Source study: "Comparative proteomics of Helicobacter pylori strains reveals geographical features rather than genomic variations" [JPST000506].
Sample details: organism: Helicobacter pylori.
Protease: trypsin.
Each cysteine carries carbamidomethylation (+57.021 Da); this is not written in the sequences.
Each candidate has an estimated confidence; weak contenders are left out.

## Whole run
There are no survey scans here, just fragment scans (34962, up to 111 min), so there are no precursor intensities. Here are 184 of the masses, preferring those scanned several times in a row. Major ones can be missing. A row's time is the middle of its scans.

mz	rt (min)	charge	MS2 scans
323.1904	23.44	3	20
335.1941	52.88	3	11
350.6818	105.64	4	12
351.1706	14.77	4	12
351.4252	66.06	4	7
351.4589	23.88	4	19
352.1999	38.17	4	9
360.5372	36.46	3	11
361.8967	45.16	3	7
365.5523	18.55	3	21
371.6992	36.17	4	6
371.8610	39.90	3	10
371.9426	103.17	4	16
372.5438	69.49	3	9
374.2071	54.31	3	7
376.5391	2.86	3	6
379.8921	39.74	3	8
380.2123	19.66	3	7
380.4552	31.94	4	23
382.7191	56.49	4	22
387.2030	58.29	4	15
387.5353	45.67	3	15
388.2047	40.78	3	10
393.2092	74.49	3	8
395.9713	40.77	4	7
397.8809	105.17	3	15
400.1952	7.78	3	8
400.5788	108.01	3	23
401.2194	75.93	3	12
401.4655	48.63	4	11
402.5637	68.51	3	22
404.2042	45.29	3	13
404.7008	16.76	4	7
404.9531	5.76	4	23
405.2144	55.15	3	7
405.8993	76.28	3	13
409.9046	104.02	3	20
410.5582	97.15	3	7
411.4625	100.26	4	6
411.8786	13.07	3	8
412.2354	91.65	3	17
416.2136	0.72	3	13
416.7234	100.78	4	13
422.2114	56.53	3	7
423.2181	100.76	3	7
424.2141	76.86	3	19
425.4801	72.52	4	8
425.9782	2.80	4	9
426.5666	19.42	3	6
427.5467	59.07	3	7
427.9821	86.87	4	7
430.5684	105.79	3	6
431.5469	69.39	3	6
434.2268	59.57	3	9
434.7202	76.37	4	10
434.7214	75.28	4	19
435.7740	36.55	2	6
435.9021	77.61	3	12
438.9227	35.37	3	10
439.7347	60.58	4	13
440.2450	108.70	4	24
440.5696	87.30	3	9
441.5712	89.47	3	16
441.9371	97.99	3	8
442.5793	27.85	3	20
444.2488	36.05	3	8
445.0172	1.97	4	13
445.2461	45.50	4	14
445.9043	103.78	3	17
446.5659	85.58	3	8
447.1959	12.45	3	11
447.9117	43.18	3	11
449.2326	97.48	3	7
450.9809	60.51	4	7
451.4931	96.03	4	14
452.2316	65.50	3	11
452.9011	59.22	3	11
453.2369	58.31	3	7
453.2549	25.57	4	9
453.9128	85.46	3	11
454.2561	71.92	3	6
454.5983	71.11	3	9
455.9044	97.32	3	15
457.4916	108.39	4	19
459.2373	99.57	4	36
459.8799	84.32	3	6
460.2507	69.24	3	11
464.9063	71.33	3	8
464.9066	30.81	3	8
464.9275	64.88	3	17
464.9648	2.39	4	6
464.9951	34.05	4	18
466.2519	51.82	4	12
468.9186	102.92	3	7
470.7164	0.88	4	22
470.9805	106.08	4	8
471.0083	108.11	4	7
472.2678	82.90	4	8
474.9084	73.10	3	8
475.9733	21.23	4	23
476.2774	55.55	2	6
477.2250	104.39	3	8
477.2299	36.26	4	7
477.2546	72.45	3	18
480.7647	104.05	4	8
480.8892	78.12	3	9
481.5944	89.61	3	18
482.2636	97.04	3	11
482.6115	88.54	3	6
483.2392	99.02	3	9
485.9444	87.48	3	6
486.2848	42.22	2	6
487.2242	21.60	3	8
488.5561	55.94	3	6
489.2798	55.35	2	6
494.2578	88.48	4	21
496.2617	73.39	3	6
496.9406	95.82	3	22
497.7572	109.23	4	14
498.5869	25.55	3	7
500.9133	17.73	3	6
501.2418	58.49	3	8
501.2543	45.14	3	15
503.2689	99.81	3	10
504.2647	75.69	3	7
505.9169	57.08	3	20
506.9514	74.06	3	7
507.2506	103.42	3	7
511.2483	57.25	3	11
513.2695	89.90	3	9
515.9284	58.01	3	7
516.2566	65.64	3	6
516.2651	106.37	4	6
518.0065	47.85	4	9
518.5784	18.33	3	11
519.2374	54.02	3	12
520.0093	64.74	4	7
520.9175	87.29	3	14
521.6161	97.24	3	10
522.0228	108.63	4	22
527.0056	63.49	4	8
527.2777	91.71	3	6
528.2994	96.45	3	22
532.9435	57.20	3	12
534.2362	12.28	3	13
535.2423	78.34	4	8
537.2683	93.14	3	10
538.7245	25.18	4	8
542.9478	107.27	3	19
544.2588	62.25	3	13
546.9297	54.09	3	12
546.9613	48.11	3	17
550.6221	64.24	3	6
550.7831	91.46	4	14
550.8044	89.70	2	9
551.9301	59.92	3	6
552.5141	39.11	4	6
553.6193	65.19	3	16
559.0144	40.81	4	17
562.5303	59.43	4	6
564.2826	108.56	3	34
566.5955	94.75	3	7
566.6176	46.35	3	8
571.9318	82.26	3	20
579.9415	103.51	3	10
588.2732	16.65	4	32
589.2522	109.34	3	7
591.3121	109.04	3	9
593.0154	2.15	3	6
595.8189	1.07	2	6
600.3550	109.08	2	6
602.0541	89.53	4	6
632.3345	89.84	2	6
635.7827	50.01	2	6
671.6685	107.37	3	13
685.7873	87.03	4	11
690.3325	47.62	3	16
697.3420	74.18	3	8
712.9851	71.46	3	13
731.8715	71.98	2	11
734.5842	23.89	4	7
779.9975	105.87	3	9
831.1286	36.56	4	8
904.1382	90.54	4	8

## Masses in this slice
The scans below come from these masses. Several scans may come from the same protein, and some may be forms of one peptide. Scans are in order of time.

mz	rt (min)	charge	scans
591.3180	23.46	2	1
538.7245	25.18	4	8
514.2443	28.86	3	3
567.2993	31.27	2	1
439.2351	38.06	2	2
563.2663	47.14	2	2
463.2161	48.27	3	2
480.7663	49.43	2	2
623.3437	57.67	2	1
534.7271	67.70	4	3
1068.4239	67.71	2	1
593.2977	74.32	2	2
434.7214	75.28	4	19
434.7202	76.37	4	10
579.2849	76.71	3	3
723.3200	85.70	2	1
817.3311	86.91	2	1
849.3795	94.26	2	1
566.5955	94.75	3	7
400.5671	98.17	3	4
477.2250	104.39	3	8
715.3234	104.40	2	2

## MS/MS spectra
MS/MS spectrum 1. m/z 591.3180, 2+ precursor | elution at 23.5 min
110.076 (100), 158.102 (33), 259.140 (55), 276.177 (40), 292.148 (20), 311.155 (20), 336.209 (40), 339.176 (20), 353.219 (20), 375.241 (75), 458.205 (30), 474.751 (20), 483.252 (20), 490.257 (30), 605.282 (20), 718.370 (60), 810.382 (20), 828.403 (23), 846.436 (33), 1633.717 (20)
Peptide: VVHQLDDVTR
Reliability: 0.99
Protein: Protein phosphatase CheZ (cheZ, O24976)
Interpreted peaks:
259.140: y2-17
336.209: b3
375.241: y3
483.252: y8-18^2
490.257: y4
605.282: y5
718.370: y6
846.436: y7

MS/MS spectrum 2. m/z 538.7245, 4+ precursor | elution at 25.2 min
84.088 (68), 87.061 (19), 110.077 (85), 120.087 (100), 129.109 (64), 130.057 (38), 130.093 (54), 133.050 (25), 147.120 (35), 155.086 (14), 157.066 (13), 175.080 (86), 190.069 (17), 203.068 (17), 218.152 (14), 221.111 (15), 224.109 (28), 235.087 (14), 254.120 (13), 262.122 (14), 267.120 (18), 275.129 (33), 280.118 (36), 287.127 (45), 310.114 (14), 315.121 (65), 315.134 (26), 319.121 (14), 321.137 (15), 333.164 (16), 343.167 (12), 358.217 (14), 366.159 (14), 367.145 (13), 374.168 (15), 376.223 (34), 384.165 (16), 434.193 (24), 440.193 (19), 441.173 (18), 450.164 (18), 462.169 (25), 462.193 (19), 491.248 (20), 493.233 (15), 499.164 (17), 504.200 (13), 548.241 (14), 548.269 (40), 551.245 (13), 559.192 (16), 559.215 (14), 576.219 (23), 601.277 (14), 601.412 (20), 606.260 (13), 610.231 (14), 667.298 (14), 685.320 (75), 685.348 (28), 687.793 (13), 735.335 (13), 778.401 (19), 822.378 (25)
Peptide: DSPGCFNAGNM[Oxidation]YHHGDGATK
Reliability: 0.90
Protein: a variant or close relative of Putative beta-lactamase HcpC (hcpC, O25728)
Interpreted peaks:
203.068: b2
343.167: y7^2
376.223: y4
491.248: y5
493.233: y9^2
499.164: b5-18
548.269: y6
685.320: y7
687.793: y13^2
822.378: y8

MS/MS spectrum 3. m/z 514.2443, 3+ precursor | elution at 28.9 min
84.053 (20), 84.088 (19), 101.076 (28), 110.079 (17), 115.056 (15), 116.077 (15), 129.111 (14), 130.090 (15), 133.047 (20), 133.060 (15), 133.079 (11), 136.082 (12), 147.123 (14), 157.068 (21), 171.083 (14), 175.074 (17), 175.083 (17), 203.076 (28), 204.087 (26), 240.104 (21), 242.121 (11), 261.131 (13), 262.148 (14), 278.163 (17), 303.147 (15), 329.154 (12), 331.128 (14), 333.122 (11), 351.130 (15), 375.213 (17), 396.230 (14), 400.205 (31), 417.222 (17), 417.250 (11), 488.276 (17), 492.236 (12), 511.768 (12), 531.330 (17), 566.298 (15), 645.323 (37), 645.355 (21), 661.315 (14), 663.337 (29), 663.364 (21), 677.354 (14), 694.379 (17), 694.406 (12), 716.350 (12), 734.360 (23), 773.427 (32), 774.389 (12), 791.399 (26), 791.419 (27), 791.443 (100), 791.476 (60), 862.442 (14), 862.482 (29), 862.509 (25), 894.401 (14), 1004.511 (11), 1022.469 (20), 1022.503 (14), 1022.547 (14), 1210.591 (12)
Peptide: SDQSTCAPYRIDK
Reliability: 0.99
Protein: Nickel-dependent hydrogenase large subunit (F7218_07490, A0A7K1P1Y1)
Interpreted peaks:
175.074: a2
331.128: b3
333.122: int(TCA)
396.230: y6^2
531.330: y4
661.315: y11-17^2
677.354: y5-17
694.379: y5
773.427: y6-18
791.443: y6
862.482: y7
1004.511: y8-18
1022.503: y8
1210.591: y10

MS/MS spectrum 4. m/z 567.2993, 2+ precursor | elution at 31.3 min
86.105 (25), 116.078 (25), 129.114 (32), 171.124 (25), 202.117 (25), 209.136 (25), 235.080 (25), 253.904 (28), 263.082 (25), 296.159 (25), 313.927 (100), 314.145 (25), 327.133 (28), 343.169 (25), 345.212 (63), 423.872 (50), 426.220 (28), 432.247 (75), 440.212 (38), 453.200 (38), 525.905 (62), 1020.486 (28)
Peptide: LGADM[Oxidation]VVSPTK
Reliability: 0.90
Protein: Potassium channel protein (EGV97_02945, A0A1V3A3V3)
Interpreted peaks:
345.212: y3
432.247: y4
440.212: b5-64
1020.486: y10

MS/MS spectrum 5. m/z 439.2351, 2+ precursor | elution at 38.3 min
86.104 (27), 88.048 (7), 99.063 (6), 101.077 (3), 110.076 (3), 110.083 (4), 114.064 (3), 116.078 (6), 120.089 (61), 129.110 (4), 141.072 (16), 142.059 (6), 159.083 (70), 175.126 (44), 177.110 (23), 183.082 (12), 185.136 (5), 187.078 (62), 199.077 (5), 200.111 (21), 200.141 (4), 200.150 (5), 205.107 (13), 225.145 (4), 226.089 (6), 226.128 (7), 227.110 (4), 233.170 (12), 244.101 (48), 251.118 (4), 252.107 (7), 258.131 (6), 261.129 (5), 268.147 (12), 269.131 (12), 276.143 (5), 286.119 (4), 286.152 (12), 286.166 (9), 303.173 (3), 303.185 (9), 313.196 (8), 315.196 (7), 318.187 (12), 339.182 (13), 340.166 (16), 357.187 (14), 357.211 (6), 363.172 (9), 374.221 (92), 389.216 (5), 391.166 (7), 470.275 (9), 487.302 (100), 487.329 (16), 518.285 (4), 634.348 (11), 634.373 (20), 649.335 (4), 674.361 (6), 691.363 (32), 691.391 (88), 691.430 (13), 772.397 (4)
Peptide: DAGFIAQR
Reliability: 0.99
Protein: Nickel-dependent hydrogenase large subunit (F7218_07490, A0A7K1P1Y1)
Interpreted peaks:
286.152: y2-17
303.173: y2
357.187: y3-17
363.172: a4
374.221: y3
391.166: b4
470.275: y4-17
487.302: y4
634.373: y5
674.361: y6-17
691.391: y6

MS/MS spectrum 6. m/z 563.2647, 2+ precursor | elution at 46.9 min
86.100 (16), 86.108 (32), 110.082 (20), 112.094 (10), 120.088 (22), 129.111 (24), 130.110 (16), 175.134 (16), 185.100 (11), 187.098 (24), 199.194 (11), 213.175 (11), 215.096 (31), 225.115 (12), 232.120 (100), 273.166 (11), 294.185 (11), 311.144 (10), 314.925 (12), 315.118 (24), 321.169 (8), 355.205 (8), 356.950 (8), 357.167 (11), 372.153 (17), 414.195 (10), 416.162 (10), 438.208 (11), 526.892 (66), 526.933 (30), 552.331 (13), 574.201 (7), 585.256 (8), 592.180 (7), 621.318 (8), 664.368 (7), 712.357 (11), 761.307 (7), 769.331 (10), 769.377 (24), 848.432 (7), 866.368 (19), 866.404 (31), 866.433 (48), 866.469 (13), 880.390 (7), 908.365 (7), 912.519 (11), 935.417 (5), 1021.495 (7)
Peptide: CVPGCTIYR
Reliability: 0.90
Protein: Glycolate oxidase iron-sulfur subunit (B0X56_03410, A0ABD6QXP8)
Interpreted peaks:
574.201: b5
712.357: y5
769.377: y6
866.433: y7

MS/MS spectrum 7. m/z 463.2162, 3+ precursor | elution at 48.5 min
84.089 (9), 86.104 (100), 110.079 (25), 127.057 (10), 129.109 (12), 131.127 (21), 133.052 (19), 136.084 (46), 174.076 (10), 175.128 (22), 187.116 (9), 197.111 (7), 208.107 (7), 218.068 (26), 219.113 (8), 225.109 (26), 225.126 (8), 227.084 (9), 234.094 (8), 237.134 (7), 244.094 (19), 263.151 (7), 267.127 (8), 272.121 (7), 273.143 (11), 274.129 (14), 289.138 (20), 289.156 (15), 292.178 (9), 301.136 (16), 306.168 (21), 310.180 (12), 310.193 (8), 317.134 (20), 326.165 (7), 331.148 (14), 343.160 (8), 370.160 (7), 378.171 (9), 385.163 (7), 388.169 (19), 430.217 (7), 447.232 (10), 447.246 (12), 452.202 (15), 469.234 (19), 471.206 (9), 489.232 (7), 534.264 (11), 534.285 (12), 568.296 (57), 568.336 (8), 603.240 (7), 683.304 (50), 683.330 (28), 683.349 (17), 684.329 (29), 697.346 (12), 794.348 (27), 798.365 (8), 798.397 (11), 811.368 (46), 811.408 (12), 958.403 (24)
Peptide: ICGVCTYSHYK
Reliability: 0.90
Protein: Nickel-dependent hydrogenase large subunit (F7218_07490, A0A7K1P1Y1)
Interpreted peaks:
310.180: y2
331.148: b3
430.217: b4
447.232: y3
534.264: y4
798.365: y6
958.403: y7

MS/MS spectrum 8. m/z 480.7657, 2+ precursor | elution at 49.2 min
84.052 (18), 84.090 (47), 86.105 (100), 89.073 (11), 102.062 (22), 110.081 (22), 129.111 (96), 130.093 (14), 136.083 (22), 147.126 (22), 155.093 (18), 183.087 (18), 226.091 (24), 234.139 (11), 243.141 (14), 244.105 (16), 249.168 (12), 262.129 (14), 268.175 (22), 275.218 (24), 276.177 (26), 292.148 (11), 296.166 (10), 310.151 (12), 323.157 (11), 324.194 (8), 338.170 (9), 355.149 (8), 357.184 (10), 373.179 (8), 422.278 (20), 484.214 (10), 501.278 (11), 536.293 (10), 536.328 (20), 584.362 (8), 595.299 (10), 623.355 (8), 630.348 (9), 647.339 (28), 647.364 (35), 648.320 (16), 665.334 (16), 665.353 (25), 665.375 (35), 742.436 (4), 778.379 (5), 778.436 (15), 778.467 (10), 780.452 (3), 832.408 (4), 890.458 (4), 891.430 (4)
Peptide: [Gln->pyro-Glu]-QAIENFKK
Reliability: 0.90
Protein: Putative beta-lactamase HcpC (hcpC, O25728)
Interpreted peaks:
296.166: b3
422.278: y3
536.328: y4
647.339: y5-18
665.353: y5
778.436: y6

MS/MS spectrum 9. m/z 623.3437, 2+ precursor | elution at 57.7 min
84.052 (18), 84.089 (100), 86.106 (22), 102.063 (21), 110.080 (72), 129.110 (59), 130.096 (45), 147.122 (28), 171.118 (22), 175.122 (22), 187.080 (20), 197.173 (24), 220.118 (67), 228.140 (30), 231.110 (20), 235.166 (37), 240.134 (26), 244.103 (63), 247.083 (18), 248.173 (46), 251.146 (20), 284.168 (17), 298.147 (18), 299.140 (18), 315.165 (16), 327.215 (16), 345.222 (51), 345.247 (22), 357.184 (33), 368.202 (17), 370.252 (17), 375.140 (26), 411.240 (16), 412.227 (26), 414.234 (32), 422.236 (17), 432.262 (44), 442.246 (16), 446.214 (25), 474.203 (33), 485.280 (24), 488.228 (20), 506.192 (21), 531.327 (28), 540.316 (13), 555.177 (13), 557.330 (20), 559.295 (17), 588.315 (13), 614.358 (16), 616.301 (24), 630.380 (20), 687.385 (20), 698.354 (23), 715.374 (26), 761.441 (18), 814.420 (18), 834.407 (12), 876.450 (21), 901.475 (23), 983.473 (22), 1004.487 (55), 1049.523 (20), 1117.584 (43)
Peptide: KLGADMVVSPTK
Reliability: 0.99
Protein: Potassium channel protein (EGV97_02945, A0A1V3A3V3)
Interpreted peaks:
414.234: y4-18
559.295: y11^2
588.315: a6
616.301: b6
630.380: y6
687.385: a7
698.354: b7-17
715.374: b7
876.450: y8
901.475: b9
1004.487: y10
1117.584: y11

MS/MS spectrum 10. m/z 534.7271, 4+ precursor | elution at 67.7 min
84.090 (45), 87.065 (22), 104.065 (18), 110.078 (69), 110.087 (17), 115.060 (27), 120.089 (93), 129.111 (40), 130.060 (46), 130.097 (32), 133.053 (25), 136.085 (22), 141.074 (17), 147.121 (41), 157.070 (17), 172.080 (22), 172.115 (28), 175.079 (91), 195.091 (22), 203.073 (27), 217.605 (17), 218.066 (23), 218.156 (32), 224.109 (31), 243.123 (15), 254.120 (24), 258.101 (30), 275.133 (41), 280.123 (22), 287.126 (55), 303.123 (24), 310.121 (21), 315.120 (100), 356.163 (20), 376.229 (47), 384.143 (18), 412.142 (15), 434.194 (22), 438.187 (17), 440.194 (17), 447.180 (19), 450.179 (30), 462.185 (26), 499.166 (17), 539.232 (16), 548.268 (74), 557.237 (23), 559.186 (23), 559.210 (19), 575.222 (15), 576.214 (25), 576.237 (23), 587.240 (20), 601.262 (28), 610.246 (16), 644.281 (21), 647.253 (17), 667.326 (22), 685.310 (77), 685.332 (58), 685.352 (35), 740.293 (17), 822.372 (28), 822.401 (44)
Relative to scan 2, the neutral mass is about 15.99 Da lighter. The peaks in common include scan 2's y6, y7 and y8.
Peptide: DSPGCFNAGNMYHHGDGATK
Reliability: 0.60
Protein: a variant or close relative of Putative beta-lactamase HcpC (hcpC, O25728), if the peptide is right
Interpreted peaks:
499.166: b5-18
548.268: y6
644.281: y12^2
667.326: y7-18
685.332: y7
822.372: y8

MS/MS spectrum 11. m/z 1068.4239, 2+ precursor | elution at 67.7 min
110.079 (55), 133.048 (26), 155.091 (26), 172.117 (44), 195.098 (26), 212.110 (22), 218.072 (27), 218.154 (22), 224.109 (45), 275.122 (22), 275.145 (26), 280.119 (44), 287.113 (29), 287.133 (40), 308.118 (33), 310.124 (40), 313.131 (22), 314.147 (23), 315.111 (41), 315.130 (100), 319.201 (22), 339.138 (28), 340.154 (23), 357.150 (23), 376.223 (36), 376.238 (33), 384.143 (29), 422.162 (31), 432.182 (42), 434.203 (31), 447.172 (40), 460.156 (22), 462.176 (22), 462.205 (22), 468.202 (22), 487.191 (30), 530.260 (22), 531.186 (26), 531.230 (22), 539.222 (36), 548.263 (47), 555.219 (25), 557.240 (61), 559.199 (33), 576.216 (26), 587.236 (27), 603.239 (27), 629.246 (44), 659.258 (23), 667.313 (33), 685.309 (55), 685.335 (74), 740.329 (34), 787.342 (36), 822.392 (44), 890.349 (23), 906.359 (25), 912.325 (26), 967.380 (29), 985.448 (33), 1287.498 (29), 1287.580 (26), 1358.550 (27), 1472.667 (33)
Against scan 2, the neutral mass is about 16.04 Da lighter. Recurring here: scan 2's y4, y6, y7 and y8.
Peptide: DSPGCFNAGNMYHHGDGATK
Reliability: 0.90
Protein: a variant or close relative of Putative beta-lactamase HcpC (hcpC, O25728)
Interpreted peaks:
319.201: y3
339.138: b4-18
357.150: b4
376.223: y4
530.260: y6-18
548.263: y6
667.313: y7-18
685.335: y7
822.392: y8
906.359: b9
985.448: y9
1287.580: y12
1472.667: y14

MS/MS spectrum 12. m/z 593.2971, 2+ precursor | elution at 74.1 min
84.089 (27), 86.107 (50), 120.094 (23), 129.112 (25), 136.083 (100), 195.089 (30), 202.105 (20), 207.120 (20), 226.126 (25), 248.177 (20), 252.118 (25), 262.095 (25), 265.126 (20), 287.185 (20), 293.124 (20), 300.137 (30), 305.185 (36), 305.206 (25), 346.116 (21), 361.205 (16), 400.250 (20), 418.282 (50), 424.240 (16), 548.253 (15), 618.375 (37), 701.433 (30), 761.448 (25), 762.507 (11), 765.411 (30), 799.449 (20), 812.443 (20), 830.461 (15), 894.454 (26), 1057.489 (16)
Peptide: GAYEM[Oxidation]SLIGTK
Reliability: 0.90
Protein: Nickel-dependent hydrogenase large subunit (F7218_07490, A0A7K1P1Y1)
Interpreted peaks:
305.185: y3
400.250: y4-18
618.375: y6
765.411: y7
830.461: y8-64
894.454: y8

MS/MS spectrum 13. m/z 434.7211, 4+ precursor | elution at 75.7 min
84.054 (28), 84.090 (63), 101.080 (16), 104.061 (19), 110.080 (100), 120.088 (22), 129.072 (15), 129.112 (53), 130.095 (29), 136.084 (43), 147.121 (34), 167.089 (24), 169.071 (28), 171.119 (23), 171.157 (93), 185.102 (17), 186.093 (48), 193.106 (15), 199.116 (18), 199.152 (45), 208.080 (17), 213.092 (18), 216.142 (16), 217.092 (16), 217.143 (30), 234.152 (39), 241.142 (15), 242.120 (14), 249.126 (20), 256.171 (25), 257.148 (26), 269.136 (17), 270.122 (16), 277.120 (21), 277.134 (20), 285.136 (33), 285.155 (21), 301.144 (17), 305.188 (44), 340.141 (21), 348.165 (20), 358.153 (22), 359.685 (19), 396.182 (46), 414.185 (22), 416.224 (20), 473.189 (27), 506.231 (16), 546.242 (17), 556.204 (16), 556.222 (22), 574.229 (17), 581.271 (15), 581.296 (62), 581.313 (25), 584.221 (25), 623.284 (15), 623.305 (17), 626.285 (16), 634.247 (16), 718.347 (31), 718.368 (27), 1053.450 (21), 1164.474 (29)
Peptide: VVGQTPTDGYHFEASK
Reliability: 0.90
Protein: Flavodoxin (fldA, Q9ZK53)
Interpreted peaks:
305.188: y3
359.685: y6^2
581.296: y5
626.285: y11^2
718.347: y6
1053.450: y9

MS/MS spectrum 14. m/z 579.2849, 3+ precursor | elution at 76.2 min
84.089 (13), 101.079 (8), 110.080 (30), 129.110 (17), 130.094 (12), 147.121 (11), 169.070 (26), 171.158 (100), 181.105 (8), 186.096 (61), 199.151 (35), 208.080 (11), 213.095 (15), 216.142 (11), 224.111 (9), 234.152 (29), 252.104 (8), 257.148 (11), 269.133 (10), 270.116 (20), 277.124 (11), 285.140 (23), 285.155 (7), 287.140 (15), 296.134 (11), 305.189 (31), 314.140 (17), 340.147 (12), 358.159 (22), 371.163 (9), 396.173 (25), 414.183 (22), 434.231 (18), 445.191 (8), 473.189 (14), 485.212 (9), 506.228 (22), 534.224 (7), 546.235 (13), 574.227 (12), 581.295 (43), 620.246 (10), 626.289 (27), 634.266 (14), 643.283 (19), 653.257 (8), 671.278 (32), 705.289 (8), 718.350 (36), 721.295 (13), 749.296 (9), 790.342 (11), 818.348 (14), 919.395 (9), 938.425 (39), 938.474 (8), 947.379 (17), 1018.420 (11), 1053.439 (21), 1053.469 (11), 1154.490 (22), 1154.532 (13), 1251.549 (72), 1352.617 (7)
The same neutral mass as scan 13, at another charge. Shared peaks include scan 13's y5, y6, y9 and y11^2.
Peptide: VVGQTPTDGYHFEASK
Reliability: 0.99
Protein: Flavodoxin (fldA, Q9ZK53)
Interpreted peaks:
285.155: int(VGQ)
434.231: y4
485.212: int(HFEA)
534.224: int(PTDGY)
581.295: y5
626.289: y11^2
671.278: int(PTDGYH)
718.350: y6
938.425: y8
1053.469: y9
1154.532: y10
1251.549: y11
1352.617: y12

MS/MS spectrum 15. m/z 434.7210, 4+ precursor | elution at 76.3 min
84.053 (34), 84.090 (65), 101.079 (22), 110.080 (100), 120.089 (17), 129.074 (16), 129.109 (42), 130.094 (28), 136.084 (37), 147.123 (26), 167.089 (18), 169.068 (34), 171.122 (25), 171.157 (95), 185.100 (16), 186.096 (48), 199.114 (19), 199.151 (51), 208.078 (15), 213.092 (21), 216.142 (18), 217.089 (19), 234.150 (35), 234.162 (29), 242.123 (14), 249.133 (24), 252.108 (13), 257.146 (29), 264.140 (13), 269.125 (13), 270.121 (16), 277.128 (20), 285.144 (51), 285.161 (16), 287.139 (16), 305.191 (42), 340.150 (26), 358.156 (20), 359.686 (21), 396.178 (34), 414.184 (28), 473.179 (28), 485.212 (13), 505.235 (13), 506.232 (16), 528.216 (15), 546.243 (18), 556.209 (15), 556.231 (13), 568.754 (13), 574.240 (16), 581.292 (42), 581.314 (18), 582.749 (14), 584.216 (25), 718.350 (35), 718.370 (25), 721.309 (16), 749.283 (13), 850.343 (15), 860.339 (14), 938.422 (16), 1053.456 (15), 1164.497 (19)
Same precursor as scan 13. Recurring here: that scan's y5, y6, y6^2 and y9.
Peptide: VVGQTPTDGYHFEASK
Reliability: 0.90
Protein: Flavodoxin (fldA, Q9ZK53)
Interpreted peaks:
359.686: y6^2
568.754: y10-18^2
581.292: y5
718.350: y6
938.422: y8
1053.456: y9

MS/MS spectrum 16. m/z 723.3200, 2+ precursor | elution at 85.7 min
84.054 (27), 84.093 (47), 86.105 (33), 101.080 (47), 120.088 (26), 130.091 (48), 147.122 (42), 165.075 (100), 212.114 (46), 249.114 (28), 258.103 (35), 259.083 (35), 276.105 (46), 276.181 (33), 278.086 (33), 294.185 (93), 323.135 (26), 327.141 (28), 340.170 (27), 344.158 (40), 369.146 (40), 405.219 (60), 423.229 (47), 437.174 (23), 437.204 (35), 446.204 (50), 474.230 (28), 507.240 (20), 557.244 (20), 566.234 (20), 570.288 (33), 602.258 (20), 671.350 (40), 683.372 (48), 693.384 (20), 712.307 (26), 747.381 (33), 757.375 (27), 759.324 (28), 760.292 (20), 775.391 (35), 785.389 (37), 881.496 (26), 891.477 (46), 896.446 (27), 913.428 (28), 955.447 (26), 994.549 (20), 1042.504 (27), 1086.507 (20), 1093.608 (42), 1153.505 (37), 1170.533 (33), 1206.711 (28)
Peptide: M[Oxidation]QQEQNTFEFK
Reliability: 0.99
Protein: Exodeoxyribonuclease III (B0X64_07715, A0A4Y4UFV8)
Interpreted peaks:
259.083: b2-17
276.105: b2
294.185: y2
344.158: int(QNT)
405.219: y3-18
423.229: y3
570.288: y4
671.350: y5
785.389: y6
913.428: y7
1042.504: y8
1153.505: y9-17
1170.533: y9

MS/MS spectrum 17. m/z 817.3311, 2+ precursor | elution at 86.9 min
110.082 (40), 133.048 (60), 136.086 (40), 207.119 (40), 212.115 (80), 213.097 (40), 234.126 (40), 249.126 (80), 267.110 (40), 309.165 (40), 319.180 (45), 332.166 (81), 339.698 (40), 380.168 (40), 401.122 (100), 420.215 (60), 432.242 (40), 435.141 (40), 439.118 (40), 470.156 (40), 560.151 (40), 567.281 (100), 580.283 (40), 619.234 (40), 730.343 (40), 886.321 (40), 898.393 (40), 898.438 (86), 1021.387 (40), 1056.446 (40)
Peptide: QECCSAPAYFTGDK
Reliability: 0.90
Protein: Glycolate oxidase iron-sulfur subunit (B0X56_03410, A0ABD6QXP8)
Interpreted peaks:
420.215: y4
560.151: b4-18
567.281: y5
730.343: y6
886.321: b8-18
898.438: y8

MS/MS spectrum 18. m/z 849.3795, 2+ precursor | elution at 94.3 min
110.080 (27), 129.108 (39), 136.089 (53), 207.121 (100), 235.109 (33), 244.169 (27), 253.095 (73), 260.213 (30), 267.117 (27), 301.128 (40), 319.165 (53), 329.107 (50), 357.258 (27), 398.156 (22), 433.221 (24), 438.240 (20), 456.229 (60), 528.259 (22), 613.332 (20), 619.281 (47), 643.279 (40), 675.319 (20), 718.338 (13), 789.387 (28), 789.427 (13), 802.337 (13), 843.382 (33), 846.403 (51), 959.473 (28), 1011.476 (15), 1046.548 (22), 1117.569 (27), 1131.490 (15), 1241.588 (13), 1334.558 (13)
Peptide: YAEGCASLGGIYHDGK
Reliability: 0.90
Protein: Putative beta-lactamase HcpC (hcpC, O25728)
Interpreted peaks:
235.109: b2
319.165: y3
619.281: y5
789.387: y7
846.403: y8
1117.569: y11

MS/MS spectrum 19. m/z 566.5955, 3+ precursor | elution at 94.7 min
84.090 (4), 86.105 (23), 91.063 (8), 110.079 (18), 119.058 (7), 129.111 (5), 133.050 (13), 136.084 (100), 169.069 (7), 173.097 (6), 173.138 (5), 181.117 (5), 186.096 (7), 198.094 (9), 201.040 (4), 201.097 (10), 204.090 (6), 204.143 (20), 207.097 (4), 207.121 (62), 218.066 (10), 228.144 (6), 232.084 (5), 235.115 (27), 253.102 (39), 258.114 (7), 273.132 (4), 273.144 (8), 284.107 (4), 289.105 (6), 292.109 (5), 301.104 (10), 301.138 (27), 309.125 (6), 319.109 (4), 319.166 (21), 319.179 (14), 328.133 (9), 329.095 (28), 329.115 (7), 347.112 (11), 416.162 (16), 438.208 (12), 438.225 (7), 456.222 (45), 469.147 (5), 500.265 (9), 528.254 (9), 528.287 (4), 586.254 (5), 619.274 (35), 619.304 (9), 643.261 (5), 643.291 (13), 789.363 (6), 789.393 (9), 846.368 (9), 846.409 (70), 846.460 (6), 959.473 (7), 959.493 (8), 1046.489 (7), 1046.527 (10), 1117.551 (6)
The same neutral mass as scan 18, in a different charge state and at about the same time. The peaks in common include scan 18's y3, y5, y7, y8 and y11.
Peptide: YAEGCASLGGIYHDGK
Reliability: 0.99
Protein: Putative beta-lactamase HcpC (hcpC, O25728)
Interpreted peaks:
301.138: y5-18^2
319.109: int(CAS)
319.166: y3
438.208: y4-18
456.222: y4
619.274: y5
789.393: y7
846.409: y8
959.493: y9
1046.527: y10
1117.551: y11

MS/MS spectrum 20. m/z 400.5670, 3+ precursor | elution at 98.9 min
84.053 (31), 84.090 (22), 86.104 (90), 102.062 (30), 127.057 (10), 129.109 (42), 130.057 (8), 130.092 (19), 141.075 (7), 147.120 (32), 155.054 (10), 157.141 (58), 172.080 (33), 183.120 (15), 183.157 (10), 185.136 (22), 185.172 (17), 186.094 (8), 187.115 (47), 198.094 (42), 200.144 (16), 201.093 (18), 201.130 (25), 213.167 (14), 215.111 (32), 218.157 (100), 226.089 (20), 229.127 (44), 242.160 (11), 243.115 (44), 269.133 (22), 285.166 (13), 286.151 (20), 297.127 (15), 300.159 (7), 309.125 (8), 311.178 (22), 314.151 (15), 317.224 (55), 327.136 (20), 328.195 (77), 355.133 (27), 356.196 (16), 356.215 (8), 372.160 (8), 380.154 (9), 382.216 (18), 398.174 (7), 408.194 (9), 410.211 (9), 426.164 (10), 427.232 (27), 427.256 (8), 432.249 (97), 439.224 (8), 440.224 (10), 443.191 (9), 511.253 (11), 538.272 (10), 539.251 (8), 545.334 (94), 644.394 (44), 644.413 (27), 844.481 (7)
Peptide: AIGNAEVIDVAK
Reliability: 0.99
Protein: Flavodoxin (fldA, Q9ZK53)
Interpreted peaks:
300.159: int(AEV)
317.224: y3
356.196: b4
410.211: b5-17
427.232: b5
427.256: int(VIDV)
432.249: y4
538.272: b6-18
539.251: b6-17
545.334: y5
644.394: y6
844.481: y8

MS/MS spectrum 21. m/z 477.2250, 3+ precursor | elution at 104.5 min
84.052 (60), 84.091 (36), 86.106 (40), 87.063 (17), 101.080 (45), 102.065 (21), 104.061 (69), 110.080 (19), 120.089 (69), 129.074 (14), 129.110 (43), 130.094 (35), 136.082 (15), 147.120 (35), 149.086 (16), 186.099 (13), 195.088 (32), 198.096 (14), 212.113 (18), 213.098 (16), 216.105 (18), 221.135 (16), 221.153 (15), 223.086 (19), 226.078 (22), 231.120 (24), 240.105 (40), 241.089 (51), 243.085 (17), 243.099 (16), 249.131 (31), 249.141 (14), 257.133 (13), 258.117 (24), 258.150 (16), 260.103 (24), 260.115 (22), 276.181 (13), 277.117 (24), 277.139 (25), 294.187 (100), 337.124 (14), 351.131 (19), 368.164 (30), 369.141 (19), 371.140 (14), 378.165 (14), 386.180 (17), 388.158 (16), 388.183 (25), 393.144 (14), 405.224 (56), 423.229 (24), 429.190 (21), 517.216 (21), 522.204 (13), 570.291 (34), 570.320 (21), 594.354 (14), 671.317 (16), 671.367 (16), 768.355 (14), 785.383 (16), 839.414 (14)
Against scan 16, the neutral mass is about 15.97 Da lighter. The peaks in common include that scan's y3, y4 and y6.
Peptide: MQQEQNTFEFK
Reliability: 0.90
Protein: Exodeoxyribonuclease III (B0X64_07715, A0A4Y4UFV8)
Interpreted peaks:
212.113: y3^2
243.085: b2-17
260.103: b2
277.139: y4-17^2
371.140: b3-17
388.158: b3
423.229: y3
517.216: b4
570.291: y4
768.355: y6-17
785.383: y6

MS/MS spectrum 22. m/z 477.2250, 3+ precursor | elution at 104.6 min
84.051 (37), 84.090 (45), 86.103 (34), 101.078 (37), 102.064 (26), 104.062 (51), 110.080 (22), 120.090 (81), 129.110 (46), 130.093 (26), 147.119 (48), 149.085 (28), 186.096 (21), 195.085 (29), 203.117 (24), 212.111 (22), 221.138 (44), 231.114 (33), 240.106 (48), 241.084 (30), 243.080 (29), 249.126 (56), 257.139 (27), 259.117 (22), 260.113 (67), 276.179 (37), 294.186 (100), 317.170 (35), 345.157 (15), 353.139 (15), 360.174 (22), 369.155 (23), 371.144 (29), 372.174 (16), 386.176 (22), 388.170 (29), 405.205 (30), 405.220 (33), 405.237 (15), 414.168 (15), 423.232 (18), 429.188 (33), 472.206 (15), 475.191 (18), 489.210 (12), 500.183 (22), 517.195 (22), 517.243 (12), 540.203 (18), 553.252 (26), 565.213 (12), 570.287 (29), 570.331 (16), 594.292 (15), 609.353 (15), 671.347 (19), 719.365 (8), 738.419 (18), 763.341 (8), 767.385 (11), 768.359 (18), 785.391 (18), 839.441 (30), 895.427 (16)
Same precursor as scan 21 and at about the same time. Recurring here: that scan's y3, y3^2, y4 and y6.
Peptide: MQQEQNTFEFK
Reliability: 0.99
Protein: Exodeoxyribonuclease III (B0X64_07715, A0A4Y4UFV8)
Interpreted peaks:
212.111: y3^2
243.080: b2-17
260.113: b2
294.186: y2
360.174: a3
371.144: b3-17
388.170: b3
405.220: y3-18
423.232: y3
500.183: b4-17
570.287: y4
671.347: y5
767.385: y6-18
768.359: y6-17
785.391: y6
895.427: y7-18

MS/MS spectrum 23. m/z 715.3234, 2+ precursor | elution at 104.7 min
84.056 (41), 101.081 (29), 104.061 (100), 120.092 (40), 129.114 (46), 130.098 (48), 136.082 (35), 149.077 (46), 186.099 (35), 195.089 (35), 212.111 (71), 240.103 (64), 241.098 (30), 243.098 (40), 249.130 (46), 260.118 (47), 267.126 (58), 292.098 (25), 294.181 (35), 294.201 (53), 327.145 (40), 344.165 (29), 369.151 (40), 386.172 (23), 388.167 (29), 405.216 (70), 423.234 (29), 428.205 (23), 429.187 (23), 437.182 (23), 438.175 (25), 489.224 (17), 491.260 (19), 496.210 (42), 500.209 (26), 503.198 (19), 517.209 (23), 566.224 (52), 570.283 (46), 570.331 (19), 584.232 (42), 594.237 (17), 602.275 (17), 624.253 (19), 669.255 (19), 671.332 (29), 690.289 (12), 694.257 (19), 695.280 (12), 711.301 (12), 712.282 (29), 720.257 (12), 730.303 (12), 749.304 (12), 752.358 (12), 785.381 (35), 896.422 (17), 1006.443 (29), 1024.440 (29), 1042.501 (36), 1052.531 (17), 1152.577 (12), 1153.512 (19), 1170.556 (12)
The same neutral mass as scan 21, in a different charge state and at about the same time. Shared peaks include scan 21's b3, b4, y4 and y6.
Peptide: MQQEQNTFEFK
Reliability: 0.99
Protein: Exodeoxyribonuclease III (B0X64_07715, A0A4Y4UFV8)
Interpreted peaks:
294.181: y2
388.167: b3
405.216: y3-18
517.209: b4
570.283: y4
671.332: y5
785.381: y6
896.422: y7-17
1042.501: y8
1153.512: y9-17
1170.556: y9

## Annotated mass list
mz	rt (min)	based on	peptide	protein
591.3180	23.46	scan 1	VVHQLDDVTR	cheZ
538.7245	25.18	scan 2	DSPGCFNAGNM[Oxidation]YHHGDGATK	a variant or close relative of hcpC
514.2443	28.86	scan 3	SDQSTCAPYRIDK	Nickel-dependent hydrogenase large subunit (A0A7K1P1Y1)
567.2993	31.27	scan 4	LGADM[Oxidation]VVSPTK	Potassium channel protein (A0A1V3A3V3)
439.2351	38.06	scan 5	DAGFIAQR	Nickel-dependent hydrogenase large subunit (A0A7K1P1Y1)
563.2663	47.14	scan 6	CVPGCTIYR	Glycolate oxidase iron-sulfur subunit (A0ABD6QXP8)
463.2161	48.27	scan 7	ICGVCTYSHYK	Nickel-dependent hydrogenase large subunit (A0A7K1P1Y1)
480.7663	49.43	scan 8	[Gln->pyro-Glu]-QAIENFKK	hcpC
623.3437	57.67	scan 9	KLGADMVVSPTK	Potassium channel protein (A0A1V3A3V3)
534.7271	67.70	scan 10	DSPGCFNAGNMYHHGDGATK (uncertain)	a variant or close relative of hcpC, if the peptide is right
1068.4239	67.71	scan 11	DSPGCFNAGNMYHHGDGATK	a variant or close relative of hcpC
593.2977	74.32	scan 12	GAYEM[Oxidation]SLIGTK	Nickel-dependent hydrogenase large subunit (A0A7K1P1Y1)
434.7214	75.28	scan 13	VVGQTPTDGYHFEASK	fldA
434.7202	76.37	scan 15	VVGQTPTDGYHFEASK	fldA
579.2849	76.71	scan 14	VVGQTPTDGYHFEASK	fldA
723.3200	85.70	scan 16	M[Oxidation]QQEQNTFEFK	Exodeoxyribonuclease III (A0A4Y4UFV8)
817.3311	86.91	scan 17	QECCSAPAYFTGDK	Glycolate oxidase iron-sulfur subunit (A0ABD6QXP8)
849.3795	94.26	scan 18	YAEGCASLGGIYHDGK	hcpC
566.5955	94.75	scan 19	YAEGCASLGGIYHDGK	hcpC
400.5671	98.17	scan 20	AIGNAEVIDVAK	fldA
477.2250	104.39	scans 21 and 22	MQQEQNTFEFK	Exodeoxyribonuclease III (A0A4Y4UFV8)
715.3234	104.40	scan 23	MQQEQNTFEFK	Exodeoxyribonuclease III (A0A4Y4UFV8)

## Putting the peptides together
- Scans 2, 8, 11, 18 and 19: 3 peptides of Putative beta-lactamase HcpC (hcpC, O25728) or of its close relatives. Scan 10 may belong here too.
- Scans 3, 5, 7 and 12: 4 peptides of Nickel-dependent hydrogenase large subunit (F7218_07490, A0A7K1P1Y1). These scans cover residues 53-71, 458-470 and 521-531 of its 578 residues.
- Scans 4 and 9: 2 peptides of Potassium channel protein (EGV97_02945, A0A1V3A3V3). These scans cover residues 250-261 of its 378 residues.
- Scans 6 and 17: 2 peptides of Glycolate oxidase iron-sulfur subunit (B0X56_03410, A0ABD6QXP8). These scans cover residues 23-31 and 218-231 of its 433 residues.
- Scans 13, 14, 15 and 20: 2 peptides of Flavodoxin (fldA, Q9ZK53). These scans cover residues 25-36 and 112-127 of its 164 residues.